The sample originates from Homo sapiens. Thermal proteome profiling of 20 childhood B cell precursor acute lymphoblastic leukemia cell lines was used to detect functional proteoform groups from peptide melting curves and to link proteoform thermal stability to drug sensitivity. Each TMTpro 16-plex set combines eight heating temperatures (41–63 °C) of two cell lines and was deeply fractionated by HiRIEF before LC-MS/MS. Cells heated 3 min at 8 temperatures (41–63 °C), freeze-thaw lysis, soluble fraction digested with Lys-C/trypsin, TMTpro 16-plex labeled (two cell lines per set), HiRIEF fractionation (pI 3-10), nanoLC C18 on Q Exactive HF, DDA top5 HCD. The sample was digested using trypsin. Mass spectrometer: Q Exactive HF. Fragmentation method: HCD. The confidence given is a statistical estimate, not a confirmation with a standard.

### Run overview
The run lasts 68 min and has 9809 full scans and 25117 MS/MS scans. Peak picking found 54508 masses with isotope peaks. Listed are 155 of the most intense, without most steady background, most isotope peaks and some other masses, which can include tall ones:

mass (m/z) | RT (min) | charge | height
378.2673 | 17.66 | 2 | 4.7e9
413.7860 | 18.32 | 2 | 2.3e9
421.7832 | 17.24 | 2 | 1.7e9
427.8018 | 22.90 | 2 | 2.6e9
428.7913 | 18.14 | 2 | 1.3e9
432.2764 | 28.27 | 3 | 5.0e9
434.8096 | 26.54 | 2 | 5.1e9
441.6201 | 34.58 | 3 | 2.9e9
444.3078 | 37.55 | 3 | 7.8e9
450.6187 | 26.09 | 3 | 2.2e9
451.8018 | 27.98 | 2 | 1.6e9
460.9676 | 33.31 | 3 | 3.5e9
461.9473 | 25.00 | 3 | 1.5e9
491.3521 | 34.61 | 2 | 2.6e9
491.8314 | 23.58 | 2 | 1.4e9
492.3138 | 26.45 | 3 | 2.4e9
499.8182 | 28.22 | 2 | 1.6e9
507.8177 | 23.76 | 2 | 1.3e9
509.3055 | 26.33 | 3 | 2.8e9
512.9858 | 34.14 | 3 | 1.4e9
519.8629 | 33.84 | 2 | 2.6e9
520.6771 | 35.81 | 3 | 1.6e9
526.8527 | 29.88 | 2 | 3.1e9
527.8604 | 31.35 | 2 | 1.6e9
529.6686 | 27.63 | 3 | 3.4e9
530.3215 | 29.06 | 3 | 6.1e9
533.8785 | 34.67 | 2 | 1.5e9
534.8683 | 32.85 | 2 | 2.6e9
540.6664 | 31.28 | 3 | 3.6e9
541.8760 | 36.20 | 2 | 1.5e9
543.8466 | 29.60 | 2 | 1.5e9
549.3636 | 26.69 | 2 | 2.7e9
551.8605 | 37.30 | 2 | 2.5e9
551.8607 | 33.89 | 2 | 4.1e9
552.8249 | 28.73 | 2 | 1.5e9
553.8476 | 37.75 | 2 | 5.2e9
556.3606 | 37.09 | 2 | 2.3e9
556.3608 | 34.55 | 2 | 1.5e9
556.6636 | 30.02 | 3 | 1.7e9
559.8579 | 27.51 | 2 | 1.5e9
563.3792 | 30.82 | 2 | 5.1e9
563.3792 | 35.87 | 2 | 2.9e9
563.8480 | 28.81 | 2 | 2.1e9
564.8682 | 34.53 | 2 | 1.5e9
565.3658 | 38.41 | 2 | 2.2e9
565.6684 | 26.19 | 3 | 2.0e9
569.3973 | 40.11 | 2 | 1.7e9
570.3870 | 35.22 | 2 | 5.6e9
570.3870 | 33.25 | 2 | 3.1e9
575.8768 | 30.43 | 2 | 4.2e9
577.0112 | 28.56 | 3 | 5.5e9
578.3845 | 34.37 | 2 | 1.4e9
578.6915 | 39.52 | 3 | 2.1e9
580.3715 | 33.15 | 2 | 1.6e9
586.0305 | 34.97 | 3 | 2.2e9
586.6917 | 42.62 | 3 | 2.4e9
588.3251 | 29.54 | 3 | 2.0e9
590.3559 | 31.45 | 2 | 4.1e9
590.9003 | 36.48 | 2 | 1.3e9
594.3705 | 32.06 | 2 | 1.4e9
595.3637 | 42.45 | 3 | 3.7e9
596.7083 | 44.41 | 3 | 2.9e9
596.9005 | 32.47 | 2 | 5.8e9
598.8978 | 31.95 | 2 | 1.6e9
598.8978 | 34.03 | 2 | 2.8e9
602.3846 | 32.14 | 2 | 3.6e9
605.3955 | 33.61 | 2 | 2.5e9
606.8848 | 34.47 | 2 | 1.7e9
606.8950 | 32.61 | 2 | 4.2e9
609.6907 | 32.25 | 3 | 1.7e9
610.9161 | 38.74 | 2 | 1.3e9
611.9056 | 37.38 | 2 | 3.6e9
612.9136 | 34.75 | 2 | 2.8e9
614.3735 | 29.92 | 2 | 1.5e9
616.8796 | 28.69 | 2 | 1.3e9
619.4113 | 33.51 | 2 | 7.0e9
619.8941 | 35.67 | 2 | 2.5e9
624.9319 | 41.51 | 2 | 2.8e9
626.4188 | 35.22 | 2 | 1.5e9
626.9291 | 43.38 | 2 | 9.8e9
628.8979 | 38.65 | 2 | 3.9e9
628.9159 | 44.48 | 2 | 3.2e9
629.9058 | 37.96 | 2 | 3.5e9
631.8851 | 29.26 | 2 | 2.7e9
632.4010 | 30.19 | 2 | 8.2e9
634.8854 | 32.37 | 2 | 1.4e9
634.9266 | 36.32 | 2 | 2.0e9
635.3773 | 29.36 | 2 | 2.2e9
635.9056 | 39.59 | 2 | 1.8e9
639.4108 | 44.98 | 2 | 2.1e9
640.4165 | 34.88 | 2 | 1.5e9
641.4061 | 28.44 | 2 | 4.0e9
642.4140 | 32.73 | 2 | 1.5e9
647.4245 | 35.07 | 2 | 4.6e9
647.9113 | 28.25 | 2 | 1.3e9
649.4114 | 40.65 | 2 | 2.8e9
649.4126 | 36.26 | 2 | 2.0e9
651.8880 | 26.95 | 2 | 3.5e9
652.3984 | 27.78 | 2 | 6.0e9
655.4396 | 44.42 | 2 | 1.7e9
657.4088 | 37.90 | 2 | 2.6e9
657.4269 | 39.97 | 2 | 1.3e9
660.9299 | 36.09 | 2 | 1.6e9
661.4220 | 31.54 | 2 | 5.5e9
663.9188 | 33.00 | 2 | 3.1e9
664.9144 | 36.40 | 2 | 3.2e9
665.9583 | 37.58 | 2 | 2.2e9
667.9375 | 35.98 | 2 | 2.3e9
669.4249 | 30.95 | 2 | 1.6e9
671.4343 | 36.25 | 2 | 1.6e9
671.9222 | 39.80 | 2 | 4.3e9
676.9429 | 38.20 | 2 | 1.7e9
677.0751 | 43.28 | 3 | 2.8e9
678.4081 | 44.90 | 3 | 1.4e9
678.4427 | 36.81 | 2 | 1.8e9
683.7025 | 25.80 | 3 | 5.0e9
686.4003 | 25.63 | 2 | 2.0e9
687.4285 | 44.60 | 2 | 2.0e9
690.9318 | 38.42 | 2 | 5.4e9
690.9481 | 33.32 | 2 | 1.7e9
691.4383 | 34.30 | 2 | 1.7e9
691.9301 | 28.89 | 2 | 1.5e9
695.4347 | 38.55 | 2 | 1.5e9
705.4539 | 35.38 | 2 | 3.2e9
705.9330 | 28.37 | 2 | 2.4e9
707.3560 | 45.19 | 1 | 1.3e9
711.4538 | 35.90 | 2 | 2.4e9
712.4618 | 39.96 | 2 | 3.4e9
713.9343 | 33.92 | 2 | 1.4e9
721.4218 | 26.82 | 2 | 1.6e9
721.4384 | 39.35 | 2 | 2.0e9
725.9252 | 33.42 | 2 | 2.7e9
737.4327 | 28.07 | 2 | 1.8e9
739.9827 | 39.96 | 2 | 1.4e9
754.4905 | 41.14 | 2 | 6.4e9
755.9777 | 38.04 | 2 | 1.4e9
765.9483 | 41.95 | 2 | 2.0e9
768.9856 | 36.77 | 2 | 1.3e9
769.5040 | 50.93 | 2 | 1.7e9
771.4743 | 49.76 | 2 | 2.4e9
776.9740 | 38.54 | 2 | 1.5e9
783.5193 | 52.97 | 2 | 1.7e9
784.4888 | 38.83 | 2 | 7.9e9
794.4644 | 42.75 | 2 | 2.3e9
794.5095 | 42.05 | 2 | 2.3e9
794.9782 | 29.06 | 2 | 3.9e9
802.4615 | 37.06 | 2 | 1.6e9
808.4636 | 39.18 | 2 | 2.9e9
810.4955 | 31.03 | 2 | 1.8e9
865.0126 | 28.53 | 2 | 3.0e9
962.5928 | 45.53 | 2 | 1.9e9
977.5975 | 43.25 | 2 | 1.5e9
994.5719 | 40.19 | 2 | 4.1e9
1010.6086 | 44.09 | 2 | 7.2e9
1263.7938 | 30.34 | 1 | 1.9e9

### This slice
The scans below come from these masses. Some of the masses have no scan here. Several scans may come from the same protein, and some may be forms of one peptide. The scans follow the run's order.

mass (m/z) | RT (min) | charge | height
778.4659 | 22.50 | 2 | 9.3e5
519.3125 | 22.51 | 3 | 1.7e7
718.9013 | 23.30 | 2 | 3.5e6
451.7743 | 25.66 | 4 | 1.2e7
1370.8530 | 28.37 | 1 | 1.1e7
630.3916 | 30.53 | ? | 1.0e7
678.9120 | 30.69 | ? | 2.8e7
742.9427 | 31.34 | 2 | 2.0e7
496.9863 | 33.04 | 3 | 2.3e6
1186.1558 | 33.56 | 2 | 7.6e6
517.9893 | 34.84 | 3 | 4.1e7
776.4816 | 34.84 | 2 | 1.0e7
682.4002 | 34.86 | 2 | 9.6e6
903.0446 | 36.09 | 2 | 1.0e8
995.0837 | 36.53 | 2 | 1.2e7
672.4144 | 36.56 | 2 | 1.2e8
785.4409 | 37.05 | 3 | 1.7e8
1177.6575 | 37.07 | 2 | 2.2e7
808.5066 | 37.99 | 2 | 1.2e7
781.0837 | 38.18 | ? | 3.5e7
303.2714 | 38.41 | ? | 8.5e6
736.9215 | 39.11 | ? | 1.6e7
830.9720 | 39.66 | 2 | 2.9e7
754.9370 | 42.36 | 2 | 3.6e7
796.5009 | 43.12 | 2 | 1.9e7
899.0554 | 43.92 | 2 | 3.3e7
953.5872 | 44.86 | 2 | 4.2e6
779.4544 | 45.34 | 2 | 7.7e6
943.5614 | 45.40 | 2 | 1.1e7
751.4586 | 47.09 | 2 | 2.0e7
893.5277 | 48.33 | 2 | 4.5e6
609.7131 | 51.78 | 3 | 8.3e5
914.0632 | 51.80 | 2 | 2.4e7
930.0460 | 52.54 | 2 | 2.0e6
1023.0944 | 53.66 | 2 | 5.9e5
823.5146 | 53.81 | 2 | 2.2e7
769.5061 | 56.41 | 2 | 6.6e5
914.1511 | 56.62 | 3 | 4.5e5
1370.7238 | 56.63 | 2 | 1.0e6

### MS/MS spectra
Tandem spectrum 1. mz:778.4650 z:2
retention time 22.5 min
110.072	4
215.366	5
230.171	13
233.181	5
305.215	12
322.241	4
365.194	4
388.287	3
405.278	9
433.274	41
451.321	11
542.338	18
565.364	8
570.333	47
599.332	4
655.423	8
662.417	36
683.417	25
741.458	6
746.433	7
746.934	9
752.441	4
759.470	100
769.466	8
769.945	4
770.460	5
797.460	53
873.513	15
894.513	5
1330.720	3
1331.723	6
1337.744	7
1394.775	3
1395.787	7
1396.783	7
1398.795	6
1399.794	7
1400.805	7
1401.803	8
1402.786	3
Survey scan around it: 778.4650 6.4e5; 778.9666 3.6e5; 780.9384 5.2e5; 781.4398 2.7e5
Marked peaks:
ion	m/z
y(1) +K(+304.21)	451.321
y(3) +GG	565.364
y(4) +P	662.417
y(5) +P	759.470
y(6) +N	873.513
b(1) +(+304.21)-Q	433.274
b(2) +H	570.333
b(3) +L	683.417
b(4) +N	797.460
b(5) +P	894.513
a(1)	405.278
a(2)	542.338
a(3)	655.423
prec-H2O++	769.466
prec-NH3++	769.945
internal HLN	365.194
imm. H	110.072
cleaved tag	305.215
Putative peptide: (+304.21)-QHLNPPGGK(+304.21) [99%]
Source protein: Jupiter microtubule associated homolog 2 (JPT2, Q9H910)

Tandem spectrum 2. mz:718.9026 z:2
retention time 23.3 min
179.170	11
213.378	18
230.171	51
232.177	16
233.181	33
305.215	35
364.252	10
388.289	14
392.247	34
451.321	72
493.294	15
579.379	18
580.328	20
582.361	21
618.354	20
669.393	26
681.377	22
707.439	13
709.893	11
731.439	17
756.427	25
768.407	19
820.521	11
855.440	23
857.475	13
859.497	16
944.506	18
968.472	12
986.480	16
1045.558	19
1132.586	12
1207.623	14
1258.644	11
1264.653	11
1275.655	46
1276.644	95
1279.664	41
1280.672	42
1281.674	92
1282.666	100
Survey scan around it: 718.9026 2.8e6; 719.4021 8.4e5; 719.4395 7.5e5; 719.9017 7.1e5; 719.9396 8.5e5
Marked peaks:
ion	m/z
y(1) +K(+304.21)	451.321
y(2) +M	582.361
y(3) +S	669.393
y(4) +S	756.427
y(5) +T	857.475
y(6) +S	944.506
y(7) +T	1045.558
b(1) +(+304.21)-S	392.247
b(2) +T	493.294
b(3) +S	580.328
b(4) +T	681.377
b(5) +S	768.407
b(6) +S	855.440
b(7) +M	986.480
b(7)-H2O	968.472
a(1)	364.252
prec-H2O++	709.893
cleaved tag	305.215
Putative peptide: (+304.21)-STSTSSMK(+304.21) [99%]
Source protein: Microtubule-associated protein 4 (MAP4, P27816)

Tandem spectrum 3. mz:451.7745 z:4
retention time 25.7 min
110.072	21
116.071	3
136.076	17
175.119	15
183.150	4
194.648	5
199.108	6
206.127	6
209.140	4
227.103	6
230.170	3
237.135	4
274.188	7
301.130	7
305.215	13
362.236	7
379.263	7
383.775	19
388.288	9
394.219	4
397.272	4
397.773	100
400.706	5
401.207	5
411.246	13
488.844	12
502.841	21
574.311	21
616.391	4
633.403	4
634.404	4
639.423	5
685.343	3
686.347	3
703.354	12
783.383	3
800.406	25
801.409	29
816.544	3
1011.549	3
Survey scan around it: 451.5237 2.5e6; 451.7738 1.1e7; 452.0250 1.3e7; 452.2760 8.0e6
Marked peaks:
ion	m/z
y(1) +R	175.119
y(2) +V	274.188
y(3) +H	411.246
y(3)++	206.127
y(4) +Y	574.311
y(5) +E	703.354
y(6) +P	800.406
y(6)++	400.706
b(1) +(+304.21)-G	362.236
b(2)++ +K(+304.21)	397.773
b(4)++ +PL	502.841
y(3)-NH3	394.219
y(5)-H2O	685.343
y(6)-NH3	783.383
internal PE-CO	199.108
internal HV-CO	209.140
internal PE	227.103
internal HV	237.135
internal YH	301.130
imm. H	110.072
imm. Y	136.076
cleaved tag	305.215
Putative peptide: (+304.21)-GK(+304.21)PLPEYHVR [99%]
Source protein: DNA-dependent protein kinase catalytic subunit (PRKDC, P78527)

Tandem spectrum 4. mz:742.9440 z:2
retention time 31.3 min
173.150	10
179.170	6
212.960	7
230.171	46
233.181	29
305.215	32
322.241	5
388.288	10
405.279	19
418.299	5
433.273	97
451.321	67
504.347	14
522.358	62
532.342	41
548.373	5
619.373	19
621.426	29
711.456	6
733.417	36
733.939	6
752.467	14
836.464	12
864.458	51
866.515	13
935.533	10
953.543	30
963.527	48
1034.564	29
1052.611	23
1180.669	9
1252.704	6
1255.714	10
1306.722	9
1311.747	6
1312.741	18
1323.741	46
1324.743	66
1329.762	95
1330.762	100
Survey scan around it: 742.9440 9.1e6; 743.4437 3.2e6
Marked peaks:
ion	m/z
y(1) +K(+304.21)	451.321
y(2) +A	522.358
y(3) +V	621.426
y(4) +M	752.467
y(5) +N	866.515
y(6) +S	953.543
y(7) +V	1052.611
b(1) +(+304.21)-Q	433.273
b(2) +V	532.342
b(3) +S	619.373
b(4) +N	733.417
b(5) +M	864.458
b(6) +V	963.527
b(7) +A	1034.564
y(6)-H2O	935.533
a(1)	405.279
a(2)	504.347
a(5)	836.464
prec-H2O++	733.939
cleaved tag	305.215
Putative peptide: (+304.21)-QVSNMVAK(+304.21) [99%]
Source protein: DNA-dependent protein kinase catalytic subunit (PRKDC, P78527)

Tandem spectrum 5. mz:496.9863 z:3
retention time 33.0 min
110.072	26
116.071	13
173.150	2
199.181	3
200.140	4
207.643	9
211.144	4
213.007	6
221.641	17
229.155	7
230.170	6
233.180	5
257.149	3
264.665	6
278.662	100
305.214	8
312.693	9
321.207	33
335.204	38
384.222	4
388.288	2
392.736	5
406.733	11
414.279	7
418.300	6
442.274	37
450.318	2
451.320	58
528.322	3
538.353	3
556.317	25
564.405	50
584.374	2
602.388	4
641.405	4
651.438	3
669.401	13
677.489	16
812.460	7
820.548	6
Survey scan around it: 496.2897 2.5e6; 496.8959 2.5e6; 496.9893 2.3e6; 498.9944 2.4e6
Marked peaks:
ion	m/z
y(1) +K(+304.21)	451.320
y(2) +I	564.405
y(3) +I	677.489
y(4) +E(+14.02)	820.548
b(1) +(+304.21)-H	442.274
b(1)++	221.641
b(2) +N	556.317
b(2)++	278.662
b(3) +L	669.401
b(3)++	335.204
b(4) +E(+14.02)	812.460
b(4)++	406.733
a(1)	414.279
a(2)	528.322
a(3)	641.405
internal LE(+14.02)-CO	229.155
internal LE(+14.02)	257.149
imm. H	110.072
cleaved tag	305.214
Putative peptide: (+304.21)-HNLE(+14.02)IIK(+304.21) [90%]
Source protein: DNA-dependent protein kinase catalytic subunit (PRKDC, P78527)

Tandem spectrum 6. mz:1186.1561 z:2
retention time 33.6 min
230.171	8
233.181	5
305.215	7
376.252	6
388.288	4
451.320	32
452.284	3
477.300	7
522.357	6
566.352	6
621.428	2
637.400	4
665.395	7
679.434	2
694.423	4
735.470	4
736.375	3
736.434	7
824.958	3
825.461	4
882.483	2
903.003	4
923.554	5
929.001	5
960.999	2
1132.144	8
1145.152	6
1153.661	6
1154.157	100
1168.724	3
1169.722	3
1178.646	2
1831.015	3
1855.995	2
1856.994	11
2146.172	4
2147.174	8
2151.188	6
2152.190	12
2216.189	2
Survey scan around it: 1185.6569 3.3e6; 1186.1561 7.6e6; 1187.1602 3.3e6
Marked peaks:
ion	m/z
y(1) +K(+304.21)	451.320
y(2) +D	566.352
y(3) +I	679.434
y(5) +PF	923.554
y(12)++	825.461
b(1) +(+304.21)-A	376.252
b(2) +T	477.300
b(15)-CH4SO	1855.995
prec-CH4SO++	1153.661
cleaved tag	305.215
prec-CH4SO++ 13C	1154.157
b(15)-CH4SO 13C	1856.994
Putative peptide: (+304.21)-ATPM(+15.99)PSRPSTTPFIDK(+304.21) at M+1 [90%]
Source protein: Microtubule-associated protein 4 (MAP4, P27816)

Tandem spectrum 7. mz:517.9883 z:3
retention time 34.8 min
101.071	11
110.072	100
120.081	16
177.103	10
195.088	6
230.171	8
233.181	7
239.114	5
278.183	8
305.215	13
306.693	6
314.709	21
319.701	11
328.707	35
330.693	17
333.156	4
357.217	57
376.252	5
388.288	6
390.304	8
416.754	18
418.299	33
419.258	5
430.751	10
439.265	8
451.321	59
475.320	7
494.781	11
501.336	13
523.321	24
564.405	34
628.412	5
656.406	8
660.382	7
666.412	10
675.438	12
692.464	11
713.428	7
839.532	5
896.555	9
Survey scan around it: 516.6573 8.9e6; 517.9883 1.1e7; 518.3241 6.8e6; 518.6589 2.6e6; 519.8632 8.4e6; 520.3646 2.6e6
Marked peaks:
ion	m/z
y(1) +K(+304.21)	451.321
y(2) +L	564.405
y(3) +Q	692.464
y(4) +F	839.532
y(5) +G	896.555
b(1) +(+304.21)-I	418.299
b(3) +TH	656.406
b(3)++	328.707
b(4) +G	713.428
b(4)++	357.217
b(5)++ +F	430.751
b(6)++ +Q	494.781
y(3)-NH3	675.438
b(2)-H2O	501.336
b(3)-H2O++	319.701
a(1)	390.304
a(3)	628.412
internal HG	195.088
internal TH	239.114
internal GFQ	333.156
imm. Q	101.071
imm. H	110.072
imm. F	120.081
cleaved tag	305.215
Putative peptide: (+304.21)-ITHGFQLK(+304.21) [99%]
Source protein: CCR4-NOT transcription complex subunit 6-like (CNOT6L, Q96LI5)

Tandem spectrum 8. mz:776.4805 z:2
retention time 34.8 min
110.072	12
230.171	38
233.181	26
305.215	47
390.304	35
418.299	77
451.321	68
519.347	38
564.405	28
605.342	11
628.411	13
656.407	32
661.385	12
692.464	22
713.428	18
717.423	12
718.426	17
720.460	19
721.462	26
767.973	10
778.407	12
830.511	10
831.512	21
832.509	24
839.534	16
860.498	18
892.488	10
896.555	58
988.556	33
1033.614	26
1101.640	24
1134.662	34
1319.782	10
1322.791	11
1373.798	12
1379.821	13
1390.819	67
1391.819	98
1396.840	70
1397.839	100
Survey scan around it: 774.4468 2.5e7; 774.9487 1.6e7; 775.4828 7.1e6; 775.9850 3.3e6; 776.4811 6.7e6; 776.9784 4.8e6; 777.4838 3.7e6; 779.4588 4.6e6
Same neutral mass as scan 7, at another charge and at about the same time. Shared peaks include scan 7's b(1), b(3), b(4), y(1), y(2), y(3), y(4) and y(5).
Marked peaks:
ion	m/z
y(1) +K(+304.21)	451.321
y(2) +L	564.405
y(3) +Q	692.464
y(4) +F	839.534
y(5) +G	896.555
y(6) +H	1033.614
y(7) +T	1134.662
b(1) +(+304.21)-I	418.299
b(2) +T	519.347
b(3) +H	656.407
b(4) +G	713.428
b(5) +F	860.498
b(6) +Q	988.556
b(7) +L	1101.640
a(1)	390.304
a(3)	628.411
prec-NH3++	767.973
imm. H	110.072
cleaved tag	305.215
Putative peptide: (+304.21)-ITHGFQLK(+304.21) [99%]
Source protein: CCR4-NOT transcription complex subunit 6-like (CNOT6L, Q96LI5)

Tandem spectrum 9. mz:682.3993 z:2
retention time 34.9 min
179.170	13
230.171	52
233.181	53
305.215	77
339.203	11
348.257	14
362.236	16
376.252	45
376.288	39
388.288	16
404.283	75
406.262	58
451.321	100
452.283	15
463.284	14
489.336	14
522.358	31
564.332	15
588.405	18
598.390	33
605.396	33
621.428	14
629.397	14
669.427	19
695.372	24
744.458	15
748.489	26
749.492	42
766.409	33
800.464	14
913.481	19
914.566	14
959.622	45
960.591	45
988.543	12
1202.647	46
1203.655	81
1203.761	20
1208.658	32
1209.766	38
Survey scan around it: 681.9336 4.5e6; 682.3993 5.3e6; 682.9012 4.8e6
Marked peaks:
ion	m/z
y(1) +K(+304.21)	451.321
y(2) +F	598.390
y(3) +A	669.427
y(4) +M	800.464
y(6) +ST	988.543
b(1) +(+304.21)-A	376.252
b(2) +S	463.284
b(3) +T	564.332
b(4) +M	695.372
b(5) +A	766.409
b(6) +F	913.481
a(1)	348.257
cleaved tag	305.215
Putative peptide: (+304.21)-ASTMAFK(+304.21) [99%]
Source protein: Transgelin-2 (TAGLN2, P37802)

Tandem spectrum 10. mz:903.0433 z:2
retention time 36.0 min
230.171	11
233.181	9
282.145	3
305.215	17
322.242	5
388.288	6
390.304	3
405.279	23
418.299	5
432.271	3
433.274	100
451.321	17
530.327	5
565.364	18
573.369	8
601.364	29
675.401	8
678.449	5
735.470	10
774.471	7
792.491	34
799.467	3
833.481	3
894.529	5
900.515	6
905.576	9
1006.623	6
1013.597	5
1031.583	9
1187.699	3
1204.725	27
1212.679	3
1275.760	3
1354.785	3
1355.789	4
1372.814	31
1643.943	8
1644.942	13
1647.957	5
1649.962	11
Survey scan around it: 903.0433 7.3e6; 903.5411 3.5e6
Marked peaks:
ion	m/z
y(1) +K(+304.21)	451.321
y(2) +N	565.364
y(3) +L	678.449
y(4) +G	735.470
y(5) +G	792.491
y(6) +I	905.576
y(7) +T	1006.623
y(9) +PT	1204.725
y(10) +A	1275.760
y(11) +P	1372.814
b(1) +(+304.21)-Q	433.274
b(2) +P	530.327
b(3) +A	601.364
b(5) +PT	799.467
b(6) +T	900.515
b(7) +I	1013.597
y(9)-NH3	1187.699
y(11)-NH3	1355.789
a(1)	405.279
a(3)	573.369
prec-NH3++	894.529
cleaved tag	305.215
Putative peptide: (+304.21)-QPAPTTIGGLNK(+304.21) [99%]
Source protein: Microtubule-associated protein 4 (MAP4, P27816)

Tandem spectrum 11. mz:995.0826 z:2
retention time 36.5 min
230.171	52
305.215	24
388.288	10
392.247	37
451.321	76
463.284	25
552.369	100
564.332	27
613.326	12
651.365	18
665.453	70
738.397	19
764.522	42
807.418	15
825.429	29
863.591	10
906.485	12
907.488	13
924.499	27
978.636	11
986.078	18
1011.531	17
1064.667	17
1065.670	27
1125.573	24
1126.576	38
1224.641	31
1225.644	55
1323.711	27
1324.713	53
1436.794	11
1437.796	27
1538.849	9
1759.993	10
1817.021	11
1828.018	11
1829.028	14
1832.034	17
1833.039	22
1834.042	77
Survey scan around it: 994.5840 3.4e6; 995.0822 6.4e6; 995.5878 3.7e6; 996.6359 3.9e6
Marked peaks: no ion series assigned
Putative peptide: unassigned

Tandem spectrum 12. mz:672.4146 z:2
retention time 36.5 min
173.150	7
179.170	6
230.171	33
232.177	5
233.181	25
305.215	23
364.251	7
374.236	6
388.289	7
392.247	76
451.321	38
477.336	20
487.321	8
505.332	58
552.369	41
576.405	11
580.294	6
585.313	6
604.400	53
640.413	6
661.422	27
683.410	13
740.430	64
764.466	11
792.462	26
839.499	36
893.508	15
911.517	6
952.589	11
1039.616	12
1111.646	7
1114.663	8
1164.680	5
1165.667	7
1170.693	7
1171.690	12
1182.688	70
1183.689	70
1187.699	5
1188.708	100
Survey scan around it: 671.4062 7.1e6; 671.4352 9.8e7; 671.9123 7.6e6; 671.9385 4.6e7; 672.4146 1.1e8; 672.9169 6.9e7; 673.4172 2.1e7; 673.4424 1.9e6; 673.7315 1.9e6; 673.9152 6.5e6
Marked peaks:
ion	m/z
y(1) +K(+304.21)	451.321
y(2) +T	552.369
y(3) +M	683.410
y(4) +G	740.430
y(5) +V	839.499
y(6) +I	952.589
b(1) +(+304.21)-S	392.247
b(2) +I	505.332
b(3) +V	604.400
b(4) +G	661.422
b(5) +M	792.462
b(6) +T	893.508
b(2)-H2O	487.321
a(1)	364.251
a(2)	477.336
a(3)	576.405
a(5)	764.466
cleaved tag	305.215
Putative peptide: (+304.21)-SIVGMTK(+304.21) [99%]
Source protein: Sorting nexin-2 (SNX2, O60749)

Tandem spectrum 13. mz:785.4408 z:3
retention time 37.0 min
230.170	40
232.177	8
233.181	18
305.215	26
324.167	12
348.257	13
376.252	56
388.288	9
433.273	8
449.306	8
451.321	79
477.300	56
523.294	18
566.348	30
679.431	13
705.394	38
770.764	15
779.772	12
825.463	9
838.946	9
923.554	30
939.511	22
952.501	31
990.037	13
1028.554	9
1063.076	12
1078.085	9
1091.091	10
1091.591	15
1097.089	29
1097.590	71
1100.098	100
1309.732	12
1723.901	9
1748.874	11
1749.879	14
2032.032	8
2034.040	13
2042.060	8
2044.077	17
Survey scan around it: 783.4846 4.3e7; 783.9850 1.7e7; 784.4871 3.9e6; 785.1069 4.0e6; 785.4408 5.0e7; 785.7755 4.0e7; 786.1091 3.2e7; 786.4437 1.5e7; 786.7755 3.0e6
Marked peaks:
ion	m/z
y(1) +K(+304.21)	451.321
y(2) +D	566.348
y(3) +I	679.431
y(5) +PF	923.554
y(9)	1309.732
y(12)++ +PSR	825.463
y(14)++ +PM	939.511
y(15)++ +T	990.037
b(1) +(+304.21)-A	376.252
b(2) +T	477.300
b(4) +PM	705.394
b(7)++ +PSR	523.294
b(15)++	952.501
b(7)-NH3	1028.554
a(1)	348.257
a(2)	449.306
prec-NH3+++	779.772
cleaved tag	305.215
Putative peptide: (+304.21)-ATPMPSRPSTTPFIDK(+304.21) [99%]
Source protein: Microtubule-associated protein 4 (MAP4, P27816)

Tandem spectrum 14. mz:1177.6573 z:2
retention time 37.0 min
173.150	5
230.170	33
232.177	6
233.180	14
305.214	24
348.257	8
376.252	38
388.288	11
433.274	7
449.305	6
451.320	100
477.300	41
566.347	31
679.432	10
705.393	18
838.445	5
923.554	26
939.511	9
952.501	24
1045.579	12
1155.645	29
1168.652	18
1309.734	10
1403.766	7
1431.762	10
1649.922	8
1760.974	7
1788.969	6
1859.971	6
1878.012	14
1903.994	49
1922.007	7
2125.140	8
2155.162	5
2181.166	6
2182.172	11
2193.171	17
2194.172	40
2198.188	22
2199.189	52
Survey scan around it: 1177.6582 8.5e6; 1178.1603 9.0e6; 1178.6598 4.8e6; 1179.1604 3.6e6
Same neutral mass as scan 13, at another charge and at about the same time. Recurring here: that scan's b(4), b(15)++, y(1), y(2), y(3), y(5), y(9) and y(14)++.
Marked peaks:
ion	m/z
y(1) +K(+304.21)	451.320
y(2) +D	566.347
y(3) +I	679.432
y(5) +PF	923.554
y(9)	1309.734
y(12) +PSR	1649.922
y(14) +PM	1878.012
y(14)++	939.511
b(1) +(+304.21)-A	376.252
b(2) +T	477.300
b(4) +PM	705.393
b(7) +PSR	1045.579
b(11)	1431.762
b(13)++ +PF	838.445
b(14) +I	1788.969
b(15) +D	1903.994
b(15)++	952.501
a(1)	348.257
a(2)	449.305
a(11)	1403.766
a(14)	1760.974
prec-H2O++	1168.652
cleaved tag	305.214
Putative peptide: (+304.21)-ATPMPSRPSTTPFIDK(+304.21) [99%]
Source protein: Microtubule-associated protein 4 (MAP4, P27816)

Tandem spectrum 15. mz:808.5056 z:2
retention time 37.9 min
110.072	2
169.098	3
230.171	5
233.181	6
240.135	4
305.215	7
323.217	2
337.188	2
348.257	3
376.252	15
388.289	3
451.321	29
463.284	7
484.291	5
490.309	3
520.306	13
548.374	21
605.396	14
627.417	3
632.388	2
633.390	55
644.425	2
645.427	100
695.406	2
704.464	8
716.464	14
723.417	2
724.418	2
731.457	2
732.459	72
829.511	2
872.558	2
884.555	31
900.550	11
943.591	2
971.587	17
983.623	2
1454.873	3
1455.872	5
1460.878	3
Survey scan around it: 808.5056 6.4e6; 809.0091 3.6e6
Marked peaks:
ion	m/z
y(1) +K(+304.21)	451.321
y(2) +P	548.374
y(3) +P	645.427
y(4) +A	716.464
y(6) +PA	884.555
y(7) +V	983.623
b(1) +(+304.21)-A	376.252
b(2) +S	463.284
b(3) +G	520.306
b(4) +L	633.390
b(5) +V	732.459
b(6) +P	829.511
b(7) +A	900.550
b(8) +A	971.587
y(3)-H2O	627.417
a(1)	348.257
a(4)	605.396
a(5)	704.464
a(7)	872.558
a(8)	943.591
internal PA	169.098
internal PAA	240.135
internal PAAP	337.188
cleaved tag	305.215
Putative peptide: (+304.21)-ASGLVPAAPPK(+304.21) [99%]
Source protein: Microtubule-associated protein 4 (MAP4, P27816)

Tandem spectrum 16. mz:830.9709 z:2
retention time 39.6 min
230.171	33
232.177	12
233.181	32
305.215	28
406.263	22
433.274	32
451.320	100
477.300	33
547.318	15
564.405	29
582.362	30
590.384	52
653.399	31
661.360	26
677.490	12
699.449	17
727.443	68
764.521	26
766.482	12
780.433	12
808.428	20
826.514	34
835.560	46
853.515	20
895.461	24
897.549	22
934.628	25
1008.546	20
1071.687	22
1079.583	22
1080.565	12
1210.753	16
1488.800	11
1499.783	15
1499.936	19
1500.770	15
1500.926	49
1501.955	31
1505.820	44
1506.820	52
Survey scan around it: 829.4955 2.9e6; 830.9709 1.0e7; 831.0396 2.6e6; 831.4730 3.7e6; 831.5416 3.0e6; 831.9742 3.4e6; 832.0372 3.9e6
Marked peaks:
ion	m/z
y(1) +K(+304.21)	451.320
y(2) +M	582.362
y(3) +A	653.399
y(4) +L	766.482
y(5) +S	853.515
b(1) +(+304.21)-Q	433.274
b(2) +N	547.318
b(3) +N	661.360
b(4) +F	808.428
b(5) +S	895.461
b(6) +L	1008.546
b(7) +A	1079.583
a(4)	780.433
cleaved tag	305.215
Putative peptide: (+304.21)-QNNFSLAMK(+304.21) [99%]
Source protein: DNA-dependent protein kinase catalytic subunit (PRKDC, P78527)

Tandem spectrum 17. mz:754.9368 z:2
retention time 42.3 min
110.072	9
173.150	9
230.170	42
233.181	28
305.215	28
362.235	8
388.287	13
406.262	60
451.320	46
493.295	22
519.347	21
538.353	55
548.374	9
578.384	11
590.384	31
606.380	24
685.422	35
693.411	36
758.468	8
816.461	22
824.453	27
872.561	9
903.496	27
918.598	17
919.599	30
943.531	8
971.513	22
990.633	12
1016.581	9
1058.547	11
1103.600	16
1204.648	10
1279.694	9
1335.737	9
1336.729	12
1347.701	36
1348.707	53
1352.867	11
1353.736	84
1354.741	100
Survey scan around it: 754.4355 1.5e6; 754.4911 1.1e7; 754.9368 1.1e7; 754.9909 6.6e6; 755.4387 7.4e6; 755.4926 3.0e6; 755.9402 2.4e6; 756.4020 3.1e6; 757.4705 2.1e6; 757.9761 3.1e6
Marked peaks:
ion	m/z
y(1) +K(+304.21)	451.320
y(2) +S	538.353
y(3) +F	685.422
y(4) +M	816.461
y(5) +S	903.496
y(6) +L	1016.581
y(7) +S	1103.600
b(1) +(+304.21)-T	406.262
b(2) +S	493.295
b(3) +L	606.380
b(4) +S	693.411
b(5) +M	824.453
b(6) +F	971.513
b(7) +S	1058.547
a(3)	578.384
a(6)	943.531
cleaved tag	305.215
Putative peptide: (+304.21)-TSLSMFSK(+304.21) [99%]
Source protein: Sorting nexin-2 (SNX2, O60749)

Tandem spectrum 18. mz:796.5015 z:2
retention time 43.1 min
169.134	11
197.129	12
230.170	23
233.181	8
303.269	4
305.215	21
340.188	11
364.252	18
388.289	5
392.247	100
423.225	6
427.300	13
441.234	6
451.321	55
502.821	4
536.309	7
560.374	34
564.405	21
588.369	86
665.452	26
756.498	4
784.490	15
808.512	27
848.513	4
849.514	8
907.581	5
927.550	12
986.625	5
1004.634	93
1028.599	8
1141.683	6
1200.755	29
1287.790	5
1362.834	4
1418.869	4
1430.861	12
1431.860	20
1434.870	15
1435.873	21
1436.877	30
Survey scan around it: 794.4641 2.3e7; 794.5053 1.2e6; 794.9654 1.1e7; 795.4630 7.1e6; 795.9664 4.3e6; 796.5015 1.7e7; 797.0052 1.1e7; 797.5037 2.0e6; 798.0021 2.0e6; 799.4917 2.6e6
Marked peaks:
ion	m/z
y(1) +K(+304.21)	451.321
y(2) +L	564.405
y(3) +T	665.452
y(4) +E(+14.02)	808.512
y(5) +V	907.581
y(6) +P	1004.634
y(6)++	502.821
y(8) +PV	1200.755
b(1) +(+304.21)-S	392.247
b(3) +PV	588.369
b(5) +PV	784.490
b(6) +E(+14.02)	927.550
b(7) +T	1028.599
b(8) +L	1141.683
y(6)-H2O	986.625
a(1)	364.252
a(3)	560.374
a(5)	756.498
internal PV-CO	169.134
internal PV	197.129
internal PVE(+14.02)	340.188
internal PVE(+14.02)T	441.234
internal PVPVE(+14.02)	536.309
cleaved tag	305.215
Putative peptide: (+304.21)-SPVPVE(+14.02)TLK(+304.21) [90%]
Source protein: Leucine-rich repeat flightless-interacting protein 1 (LRRFIP1, Q32MZ4)

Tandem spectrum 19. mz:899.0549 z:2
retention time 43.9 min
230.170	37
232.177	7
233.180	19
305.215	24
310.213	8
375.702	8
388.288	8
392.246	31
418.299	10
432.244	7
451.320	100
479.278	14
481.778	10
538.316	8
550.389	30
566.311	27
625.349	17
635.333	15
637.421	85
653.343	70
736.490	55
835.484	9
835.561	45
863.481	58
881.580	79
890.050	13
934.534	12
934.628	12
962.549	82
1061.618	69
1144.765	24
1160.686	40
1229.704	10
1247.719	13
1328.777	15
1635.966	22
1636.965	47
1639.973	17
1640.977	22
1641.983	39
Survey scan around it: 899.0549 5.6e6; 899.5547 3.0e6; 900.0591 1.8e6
Marked peaks:
ion	m/z
y(1) +K(+304.21)	451.320
y(2) +V	550.389
y(3) +S	637.421
y(4) +V	736.490
y(5) +V	835.561
y(6) +V	934.628
y(8) +PL	1144.765
b(1) +(+304.21)-S	392.246
b(2) +S	479.278
b(3) +S	566.311
b(4) +S	653.343
b(6) +PL	863.481
b(7) +V	962.549
b(8) +V	1061.618
b(9) +V	1160.686
b(10) +S	1247.719
b(4)-H2O	635.333
b(10)-H2O	1229.704
b(11)-H2O	1328.777
a(3)	538.316
a(4)	625.349
a(6)	835.484
prec-H2O++	890.050
internal PLV	310.213
cleaved tag	305.215
Putative peptide: (+304.21)-SSSSPLVVVSVK(+304.21) [99%]
Source protein: RAD51-associated protein 1 (RAD51AP1, Q96B01)

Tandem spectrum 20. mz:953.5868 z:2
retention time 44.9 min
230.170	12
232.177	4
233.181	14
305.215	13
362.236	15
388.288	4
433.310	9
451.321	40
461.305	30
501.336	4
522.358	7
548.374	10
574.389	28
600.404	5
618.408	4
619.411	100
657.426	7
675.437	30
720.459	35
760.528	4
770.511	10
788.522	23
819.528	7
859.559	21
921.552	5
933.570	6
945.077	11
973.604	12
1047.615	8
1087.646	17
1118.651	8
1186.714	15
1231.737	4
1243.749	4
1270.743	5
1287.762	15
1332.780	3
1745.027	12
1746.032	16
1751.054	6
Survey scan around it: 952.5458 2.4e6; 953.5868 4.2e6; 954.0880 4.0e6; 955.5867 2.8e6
Marked peaks:
ion	m/z
y(1) +K(+304.21)	451.321
y(2) +A	522.358
y(3) +P	619.411
y(4) +T	720.459
y(5) +V	819.528
y(6) +N	933.570
y(7) +N	1047.615
y(8) +A	1118.651
y(9) +L	1231.737
y(10) +T	1332.780
b(1) +(+304.21)-G	362.236
b(2) +V	461.305
b(3) +L	574.389
b(4) +T	675.437
b(5) +L	788.522
b(6) +A	859.559
b(7) +N	973.604
b(8) +N	1087.646
b(9) +V	1186.714
b(10) +T	1287.762
b(4)-H2O	657.426
b(5)-H2O	770.511
b(10)-NH3	1270.743
a(2)	433.310
a(5)	760.528
prec-NH3++	945.077
cleaved tag	305.215
Putative peptide: (+304.21)-GVLTLANNVTPAK(+304.21) [99%]
Source protein: Microtubule-associated protein 4 (MAP4, P27816)

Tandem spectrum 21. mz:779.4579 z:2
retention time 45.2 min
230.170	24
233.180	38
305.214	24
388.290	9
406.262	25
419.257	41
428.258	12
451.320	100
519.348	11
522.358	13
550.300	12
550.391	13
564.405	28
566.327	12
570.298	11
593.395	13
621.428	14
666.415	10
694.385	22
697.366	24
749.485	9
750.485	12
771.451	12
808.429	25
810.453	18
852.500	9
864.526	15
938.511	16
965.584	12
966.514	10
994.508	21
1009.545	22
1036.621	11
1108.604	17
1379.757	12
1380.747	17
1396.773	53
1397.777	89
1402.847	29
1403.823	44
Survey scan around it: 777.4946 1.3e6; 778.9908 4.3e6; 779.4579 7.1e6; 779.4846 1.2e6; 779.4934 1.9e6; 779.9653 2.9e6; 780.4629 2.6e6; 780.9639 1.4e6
Marked peaks:
ion	m/z
y(1) +K(+304.21)	451.320
y(2) +L	564.405
y(3) +W	750.485
y(4) +N	864.526
b(1) +(+304.21)-N	419.257
b(2) +F	566.327
b(3) +Q	694.385
b(4) +N	808.429
b(5) +W	994.508
a(5)	966.514
cleaved tag	305.214
Putative peptide: (+304.21)-NFQNWLK(+304.21) [99%]
Source protein: Transgelin-2 (TAGLN2, P37802)

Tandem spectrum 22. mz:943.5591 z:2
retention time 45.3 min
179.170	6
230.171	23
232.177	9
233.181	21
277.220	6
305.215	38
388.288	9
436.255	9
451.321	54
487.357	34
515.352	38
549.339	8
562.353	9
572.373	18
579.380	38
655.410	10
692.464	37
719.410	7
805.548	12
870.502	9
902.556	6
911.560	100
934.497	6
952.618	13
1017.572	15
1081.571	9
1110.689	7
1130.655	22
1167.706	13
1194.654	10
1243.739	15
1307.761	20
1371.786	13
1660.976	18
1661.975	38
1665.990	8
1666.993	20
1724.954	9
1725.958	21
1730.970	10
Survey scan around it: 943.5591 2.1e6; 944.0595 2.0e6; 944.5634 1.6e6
Marked peaks:
ion	m/z
y(1) +K(+304.21)	451.321
y(2) +Q	579.380
y(3) +I	692.464
y(4) +I	805.548
y(5) +F	952.618
y(7) +GT	1110.689
y(8) +G	1167.706
b(2) +(+304.21)-PI	515.352
b(3) +G	572.373
b(4) +M(+15.99)	719.410
b(7) +GGT	934.497
b(8) +F	1081.571
b(9) +I	1194.654
y(2)-NH3	562.353
y(10)-CH4SO	1307.761
b(4)-CH4SO	655.410
b(7)-CH4SO	870.502
b(8)-CH4SO	1017.572
b(9)-CH4SO	1130.655
b(10)-CH4SO	1243.739
a(2)	487.357
prec-CH4SO++	911.560
cleaved tag	305.215
Putative peptide: (+304.21)-PIGM(+15.99)GGTFIIQK(+304.21) [99%]
Source protein: Ester hydrolase C11orf54 (C11orf54, Q9H0W9)

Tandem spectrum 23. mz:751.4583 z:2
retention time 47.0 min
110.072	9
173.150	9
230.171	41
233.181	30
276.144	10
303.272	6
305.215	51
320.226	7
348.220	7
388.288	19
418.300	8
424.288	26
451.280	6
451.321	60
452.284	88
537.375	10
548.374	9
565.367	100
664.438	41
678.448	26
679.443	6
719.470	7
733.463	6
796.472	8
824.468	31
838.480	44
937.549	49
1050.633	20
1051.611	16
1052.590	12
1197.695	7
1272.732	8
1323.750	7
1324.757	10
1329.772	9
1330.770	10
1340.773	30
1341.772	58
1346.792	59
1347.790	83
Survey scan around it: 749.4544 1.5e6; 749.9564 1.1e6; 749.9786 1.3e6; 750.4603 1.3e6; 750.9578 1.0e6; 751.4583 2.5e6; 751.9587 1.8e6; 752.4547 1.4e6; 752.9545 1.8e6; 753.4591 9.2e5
Marked peaks:
ion	m/z
y(1) +K(+304.21)	451.321
y(3) +LN	678.448
y(4) +C(+57.02)	838.480
y(6) +IV	1050.633
b(1) +(+304.21)-F	452.284
b(2) +I	565.367
b(3) +V	664.438
b(4) +C(+57.02)	824.468
b(5) +L	937.549
a(1)	424.288
a(2)	537.375
a(4)	796.472
cleaved tag	305.215
Putative peptide: (+304.21)-FIVC(+57.02)LNK(+304.21) [99%]
Source protein: DNA-dependent protein kinase catalytic subunit (PRKDC, P78527)

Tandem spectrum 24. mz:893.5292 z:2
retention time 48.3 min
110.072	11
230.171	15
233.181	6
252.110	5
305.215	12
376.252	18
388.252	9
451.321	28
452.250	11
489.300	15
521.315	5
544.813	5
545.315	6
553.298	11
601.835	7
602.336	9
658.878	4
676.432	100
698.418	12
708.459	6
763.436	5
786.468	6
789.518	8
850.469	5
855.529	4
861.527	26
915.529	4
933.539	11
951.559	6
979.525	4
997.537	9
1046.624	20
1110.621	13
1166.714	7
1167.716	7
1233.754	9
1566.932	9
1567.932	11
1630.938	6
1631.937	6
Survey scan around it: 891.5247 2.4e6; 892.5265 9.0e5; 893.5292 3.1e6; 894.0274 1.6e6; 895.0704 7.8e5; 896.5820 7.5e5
Marked peaks:
ion	m/z
y(1) +K(+304.21)	451.321
y(4) +PGA	676.432
y(5) +I	789.518
y(9)	1233.754
b(1) +(+304.21)-M(+15.99)	452.250
b(2) +T	553.298
b(4) +PL	763.436
b(5) +S	850.469
b(6) +F	997.537
b(7) +I	1110.621
b(2)-CH4SO	489.300
b(5)-CH4SO	786.468
b(6)-CH4SO	933.539
b(6)-H2O	979.525
b(7)-CH4SO	1046.624
prec-CH4SO++	861.527
cleaved tag	305.215
Putative peptide: (+304.21)-M(+15.99)TPLSFIPGAK(+304.21) [99%]
Source protein: C2 domain-containing protein 5 (C2CD5, Q86YS7)

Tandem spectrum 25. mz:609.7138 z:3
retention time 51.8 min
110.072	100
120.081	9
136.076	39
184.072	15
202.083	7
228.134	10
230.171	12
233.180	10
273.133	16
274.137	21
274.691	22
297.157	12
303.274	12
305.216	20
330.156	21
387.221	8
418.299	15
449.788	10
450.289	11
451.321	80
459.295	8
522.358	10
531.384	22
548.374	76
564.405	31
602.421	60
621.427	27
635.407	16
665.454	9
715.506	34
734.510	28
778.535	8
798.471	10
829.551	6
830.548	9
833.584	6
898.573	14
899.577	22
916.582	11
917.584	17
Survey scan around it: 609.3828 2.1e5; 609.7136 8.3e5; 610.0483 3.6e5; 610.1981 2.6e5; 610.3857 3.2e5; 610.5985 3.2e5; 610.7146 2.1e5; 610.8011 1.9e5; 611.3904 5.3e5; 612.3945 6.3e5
Marked peaks:
ion	m/z
y(1) +K(+304.21)	451.321
y(2) +P	548.374
y(2)++	274.691
y(3) +S	635.407
y(4) +Y	798.471
b(1) +(+304.21)-L	418.299
b(2) +L	531.384
b(3) +A	602.421
b(4) +L	715.506
b(5) +N	829.551
b(6) +S	916.582
b(6)-H2O	898.573
internal NS-H2O	184.072
internal NS	202.083
internal LN	228.134
imm. Y	136.076
cleaved tag	305.216
Putative peptide: (+304.21)-LLALNSLYSPK(+304.21) [99%]
Source protein: DNA-dependent protein kinase catalytic subunit (PRKDC, P78527)

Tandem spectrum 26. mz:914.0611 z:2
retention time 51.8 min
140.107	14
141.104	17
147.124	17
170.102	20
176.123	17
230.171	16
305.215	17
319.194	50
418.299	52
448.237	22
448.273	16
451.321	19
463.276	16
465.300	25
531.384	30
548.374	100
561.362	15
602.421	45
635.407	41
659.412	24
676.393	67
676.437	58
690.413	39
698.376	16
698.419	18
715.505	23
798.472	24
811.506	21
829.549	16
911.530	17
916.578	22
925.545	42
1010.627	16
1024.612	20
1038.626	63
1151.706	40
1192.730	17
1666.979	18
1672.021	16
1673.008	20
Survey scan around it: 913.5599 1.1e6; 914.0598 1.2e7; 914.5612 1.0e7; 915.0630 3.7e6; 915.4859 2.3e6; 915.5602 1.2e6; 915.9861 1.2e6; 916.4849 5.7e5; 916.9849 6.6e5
Same neutral mass as scan 25, at another charge and at about the same time. Recurring here: scan 25's b(3), b(4), b(5), b(6), y(1), y(2), y(3) and y(4).
Marked peaks:
ion	m/z
y(1) +K(+304.21)	451.321
y(2) +P	548.374
y(3) +S	635.407
y(4) +Y	798.472
b(1) +(+304.21)-L	418.299
b(2) +L	531.384
b(3) +A	602.421
b(4) +L	715.505
b(5) +N	829.549
b(6) +S	916.578
b(8) +LY	1192.730
cleaved tag	305.215
Putative peptide: (+304.21)-LLALNSLYSPK(+304.21) [90%]
Source protein: DNA-dependent protein kinase catalytic subunit (PRKDC, P78527)

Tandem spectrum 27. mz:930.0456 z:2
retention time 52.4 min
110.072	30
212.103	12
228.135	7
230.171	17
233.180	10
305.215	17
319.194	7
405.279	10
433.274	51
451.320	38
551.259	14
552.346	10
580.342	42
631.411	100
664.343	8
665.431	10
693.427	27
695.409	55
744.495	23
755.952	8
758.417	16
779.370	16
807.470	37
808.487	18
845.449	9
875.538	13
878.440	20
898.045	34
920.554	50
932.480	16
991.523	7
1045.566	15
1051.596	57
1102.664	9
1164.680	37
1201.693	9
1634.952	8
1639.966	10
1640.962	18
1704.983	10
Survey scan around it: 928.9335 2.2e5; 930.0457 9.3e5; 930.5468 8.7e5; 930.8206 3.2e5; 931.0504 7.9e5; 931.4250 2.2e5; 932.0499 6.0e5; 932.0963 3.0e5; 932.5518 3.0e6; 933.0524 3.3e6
Marked peaks:
ion	m/z
y(1) +K(+304.21)	451.320
y(3) +PM(+15.99)	695.409
y(4) +L	808.487
b(1) +(+304.21)-Q	433.274
b(2) +F	580.342
b(3) +I	693.427
b(4) +N	807.470
b(5) +L	920.554
b(6) +M	1051.596
b(7) +L	1164.680
y(3)-CH4SO	631.411
y(4)-CH4SO	744.495
y(5)-CH4SO	875.538
y(7)-CH4SO	1102.664
a(1)	405.279
a(2)	552.346
a(3)	665.431
prec-CH4SO++	898.045
internal IN	228.135
cleaved tag	305.215
Putative peptide: (+304.21)-QFINLMLPM(+15.99)K(+304.21) [99%]
Source protein: DNA-dependent protein kinase catalytic subunit (PRKDC, P78527)

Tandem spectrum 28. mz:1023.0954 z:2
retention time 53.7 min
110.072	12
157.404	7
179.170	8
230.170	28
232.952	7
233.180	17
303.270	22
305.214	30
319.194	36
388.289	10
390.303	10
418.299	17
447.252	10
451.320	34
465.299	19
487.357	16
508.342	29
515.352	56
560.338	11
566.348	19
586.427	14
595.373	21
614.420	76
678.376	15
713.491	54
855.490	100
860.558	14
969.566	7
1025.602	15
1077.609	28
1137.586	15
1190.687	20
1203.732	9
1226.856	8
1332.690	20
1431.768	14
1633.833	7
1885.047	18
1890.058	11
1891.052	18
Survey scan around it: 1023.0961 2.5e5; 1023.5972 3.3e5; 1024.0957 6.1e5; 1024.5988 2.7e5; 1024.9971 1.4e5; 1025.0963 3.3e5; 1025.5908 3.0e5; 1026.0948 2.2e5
Marked peaks:
ion	m/z
y(1) +K(+304.21)	451.320
y(2) +G	508.342
y(3) +S	595.373
y(5) +PY	855.490
y(7) +GL	1025.602
y(9) +FC(+57.02)	1332.690
y(10) +V	1431.768
b(2) +(+304.21)-PL	515.352
b(3) +V	614.420
b(4) +V	713.491
b(5) +F	860.558
b(7) +C(+57.02)G	1077.609
b(8) +L	1190.687
a(2)	487.357
a(3)	586.427
cleaved tag	305.214
Putative peptide: (+304.21)-PLVVFC(+57.02)GLPYSGK(+304.21) [99%]
Source protein: Protein KTI12 homolog (KTI12, Q96EK9)

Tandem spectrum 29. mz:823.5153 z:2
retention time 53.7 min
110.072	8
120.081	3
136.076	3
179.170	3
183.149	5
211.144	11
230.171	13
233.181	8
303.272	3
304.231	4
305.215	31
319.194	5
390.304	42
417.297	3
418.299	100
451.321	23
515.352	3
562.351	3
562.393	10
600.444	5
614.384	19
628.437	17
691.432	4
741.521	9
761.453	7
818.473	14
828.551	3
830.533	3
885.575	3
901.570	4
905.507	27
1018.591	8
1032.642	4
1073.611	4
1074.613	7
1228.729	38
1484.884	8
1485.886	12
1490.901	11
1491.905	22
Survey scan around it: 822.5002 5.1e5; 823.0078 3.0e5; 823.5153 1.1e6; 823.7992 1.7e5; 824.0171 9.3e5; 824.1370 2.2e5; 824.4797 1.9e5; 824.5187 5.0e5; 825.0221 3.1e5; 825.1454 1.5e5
Marked peaks:
ion	m/z
y(1) +K(+304.21)	451.321
y(2) +Y	614.384
y(3) +F	761.453
y(4) +G	818.473
y(5) +S	905.507
y(6) +I	1018.591
y(8) +PL	1228.729
b(1) +(+304.21)-L	418.299
b(2) +P	515.352
b(3) +L	628.437
b(4) +I	741.521
b(5) +S	828.551
b(6) +G	885.575
b(7) +F	1032.642
a(1)	390.304
a(3)	600.444
internal PL-CO	183.149
internal PL	211.144
imm. F	120.081
imm. Y	136.076
cleaved tag	305.215
Putative peptide: (+304.21)-LPLISGFYK(+304.21) [99%]
Source protein: DNA-dependent protein kinase catalytic subunit (PRKDC, P78527)

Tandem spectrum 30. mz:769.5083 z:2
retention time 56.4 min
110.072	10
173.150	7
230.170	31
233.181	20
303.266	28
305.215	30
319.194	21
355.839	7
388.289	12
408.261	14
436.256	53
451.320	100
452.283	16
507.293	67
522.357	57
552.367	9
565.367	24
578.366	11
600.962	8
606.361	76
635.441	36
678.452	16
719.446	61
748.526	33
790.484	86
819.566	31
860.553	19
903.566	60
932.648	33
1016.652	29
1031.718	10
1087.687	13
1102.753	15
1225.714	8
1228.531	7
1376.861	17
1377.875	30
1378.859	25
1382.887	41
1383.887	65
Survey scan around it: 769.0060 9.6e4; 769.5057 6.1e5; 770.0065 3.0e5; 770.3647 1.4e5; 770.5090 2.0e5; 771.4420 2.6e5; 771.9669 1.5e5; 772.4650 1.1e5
Marked peaks:
ion	m/z
y(1) +K(+304.21)	451.320
y(2) +A	522.357
y(3) +L	635.441
y(4) +L	748.526
y(5) +A	819.566
y(6) +L	932.648
y(7) +V	1031.718
y(8) +A	1102.753
b(1) +(+304.21)-M	436.256
b(2) +A	507.293
b(3) +V	606.361
b(4) +L	719.446
b(5) +A	790.484
b(6) +L	903.566
b(7) +L	1016.652
b(8) +A	1087.687
a(1)	408.261
a(3)	578.366
cleaved tag	305.215
Putative peptide: (+304.21)-MAVLALLAK(+304.21) [99%]
Source protein: DNA-dependent protein kinase catalytic subunit (PRKDC, P78527)

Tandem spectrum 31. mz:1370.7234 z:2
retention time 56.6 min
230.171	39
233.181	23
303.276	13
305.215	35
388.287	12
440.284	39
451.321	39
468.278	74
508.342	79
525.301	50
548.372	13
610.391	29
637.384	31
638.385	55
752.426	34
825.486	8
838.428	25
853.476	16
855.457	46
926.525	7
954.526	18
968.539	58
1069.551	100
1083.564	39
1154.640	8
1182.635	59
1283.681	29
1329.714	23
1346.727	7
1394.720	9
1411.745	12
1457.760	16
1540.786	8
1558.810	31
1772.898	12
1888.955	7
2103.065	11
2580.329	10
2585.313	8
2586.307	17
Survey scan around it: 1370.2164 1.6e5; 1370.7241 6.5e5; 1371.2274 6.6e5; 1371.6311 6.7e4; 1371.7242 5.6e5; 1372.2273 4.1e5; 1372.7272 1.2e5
Marked peaks:
ion	m/z
y(1) +K(+304.21)	451.321
y(2) +G	508.342
y(3) +E	637.384
y(4) +W(+31.99)	855.457
y(5) +L	968.539
y(6) +D	1083.564
y(8) +TV	1283.681
y(9) +Q	1411.745
y(15)	2103.065
b(1) +(+304.21)-Y	468.278
b(2) +G	525.301
b(3) +I	638.385
b(4) +N	752.426
b(5) +T	853.476
b(6) +T	954.526
b(7) +D	1069.551
b(8) +I	1182.635
b(9) +F	1329.714
b(10) +Q	1457.760
b(11) +T	1558.810
b(13) +VD	1772.898
y(4)-NH3	838.428
y(9)-NH3	1394.720
b(11)-H2O	1540.786
a(1)	440.284
a(3)	610.391
a(5)	825.486
a(6)	926.525
a(8)	1154.640
cleaved tag	305.215
Putative peptide: (+304.21)-YGINTTDIFQTVDLW(+31.99)EGK(+304.21) [90%]
Source protein: Transgelin-2 (TAGLN2, P37802)

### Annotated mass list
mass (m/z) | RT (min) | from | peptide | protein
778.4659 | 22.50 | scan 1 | (+304.21)-QHLNPPGGK(+304.21) | JPT2
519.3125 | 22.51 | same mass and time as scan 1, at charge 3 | (+304.21)-QHLNPPGGK(+304.21) | JPT2
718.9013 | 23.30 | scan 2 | (+304.21)-STSTSSMK(+304.21) | MAP4
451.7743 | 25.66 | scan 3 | (+304.21)-GK(+304.21)PLPEYHVR | PRKDC
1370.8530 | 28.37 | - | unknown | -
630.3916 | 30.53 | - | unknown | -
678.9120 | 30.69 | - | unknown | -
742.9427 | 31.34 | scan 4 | (+304.21)-QVSNMVAK(+304.21) | PRKDC
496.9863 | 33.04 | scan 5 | (+304.21)-HNLE(+14.02)IIK(+304.21) | PRKDC
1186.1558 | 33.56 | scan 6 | (+304.21)-ATPM(+15.99)PSRPSTTPFIDK(+304.21) at M+1 | MAP4
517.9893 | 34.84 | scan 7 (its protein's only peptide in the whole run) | (+304.21)-ITHGFQLK(+304.21) | CNOT6L (rests on one peptide)
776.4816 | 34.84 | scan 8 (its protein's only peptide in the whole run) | (+304.21)-ITHGFQLK(+304.21) | CNOT6L (rests on one peptide)
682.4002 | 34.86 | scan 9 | (+304.21)-ASTMAFK(+304.21) | TAGLN2
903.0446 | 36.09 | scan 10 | (+304.21)-QPAPTTIGGLNK(+304.21) | MAP4
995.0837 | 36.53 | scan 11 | unknown | -
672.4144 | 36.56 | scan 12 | (+304.21)-SIVGMTK(+304.21) | SNX2
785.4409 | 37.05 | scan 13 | (+304.21)-ATPMPSRPSTTPFIDK(+304.21) | MAP4
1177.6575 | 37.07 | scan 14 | (+304.21)-ATPMPSRPSTTPFIDK(+304.21) | MAP4
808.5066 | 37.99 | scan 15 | (+304.21)-ASGLVPAAPPK(+304.21) | MAP4
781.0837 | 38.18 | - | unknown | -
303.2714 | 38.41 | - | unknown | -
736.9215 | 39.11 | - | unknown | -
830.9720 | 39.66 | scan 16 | (+304.21)-QNNFSLAMK(+304.21) | PRKDC
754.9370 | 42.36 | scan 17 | (+304.21)-TSLSMFSK(+304.21) | SNX2
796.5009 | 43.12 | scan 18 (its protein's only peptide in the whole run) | (+304.21)-SPVPVE(+14.02)TLK(+304.21) | LRRFIP1 (rests on one peptide)
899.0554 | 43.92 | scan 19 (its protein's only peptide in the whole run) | (+304.21)-SSSSPLVVVSVK(+304.21) | RAD51AP1 (rests on one peptide)
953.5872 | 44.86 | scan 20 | (+304.21)-GVLTLANNVTPAK(+304.21) | MAP4
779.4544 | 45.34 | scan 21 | (+304.21)-NFQNWLK(+304.21) | TAGLN2
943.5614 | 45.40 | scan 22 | (+304.21)-PIGM(+15.99)GGTFIIQK(+304.21) | C11orf54
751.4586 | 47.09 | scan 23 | (+304.21)-FIVC(+57.02)LNK(+304.21) | PRKDC
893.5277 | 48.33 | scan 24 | (+304.21)-M(+15.99)TPLSFIPGAK(+304.21) | C2CD5
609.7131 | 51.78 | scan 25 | (+304.21)-LLALNSLYSPK(+304.21) | PRKDC
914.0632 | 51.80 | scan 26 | (+304.21)-LLALNSLYSPK(+304.21) | PRKDC
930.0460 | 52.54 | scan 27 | (+304.21)-QFINLMLPM(+15.99)K(+304.21) | PRKDC
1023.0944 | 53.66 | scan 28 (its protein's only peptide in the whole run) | (+304.21)-PLVVFC(+57.02)GLPYSGK(+304.21) | KTI12 (rests on one peptide)
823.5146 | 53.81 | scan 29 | (+304.21)-LPLISGFYK(+304.21) | PRKDC
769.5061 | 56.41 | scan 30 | (+304.21)-MAVLALLAK(+304.21) | PRKDC
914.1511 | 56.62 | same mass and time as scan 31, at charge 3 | (+304.21)-YGINTTDIFQTVDLW(+31.99)EGK(+304.21) | TAGLN2
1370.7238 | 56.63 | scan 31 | (+304.21)-YGINTTDIFQTVDLW(+31.99)EGK(+304.21) | TAGLN2

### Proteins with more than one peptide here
- Scans 2, 6, 10, 13, 14, 15 and 20: 5 peptides of Microtubule-associated protein 4 (MAP4, P27816). These scans cover residues 562-574, 727-738, 744-754, 863-870 and 891-906 of its 1152 residues.
- Scans 3, 4, 5, 16, 23, 25, 26, 27, 29 and 30: 9 peptides of DNA-dependent protein kinase catalytic subunit (PRKDC, P78527). These scans cover residues 322-329, 660-668, 1643-1651, 2233-2239, 2360-2366, 2539-2549, 3249-3257, 3709-3718 and 3966-3975 of its 4128 residues.
- Scans 9, 21 and 31: 3 peptides of Transgelin-2 (TAGLN2, P37802). These scans cover residues 51-57, 82-88 and 103-120 of its 199 residues.
- Scans 12 and 17: 2 peptides of Sorting nexin-2 (SNX2, O60749). These scans cover residues 168-175 and 212-218 of its 519 residues.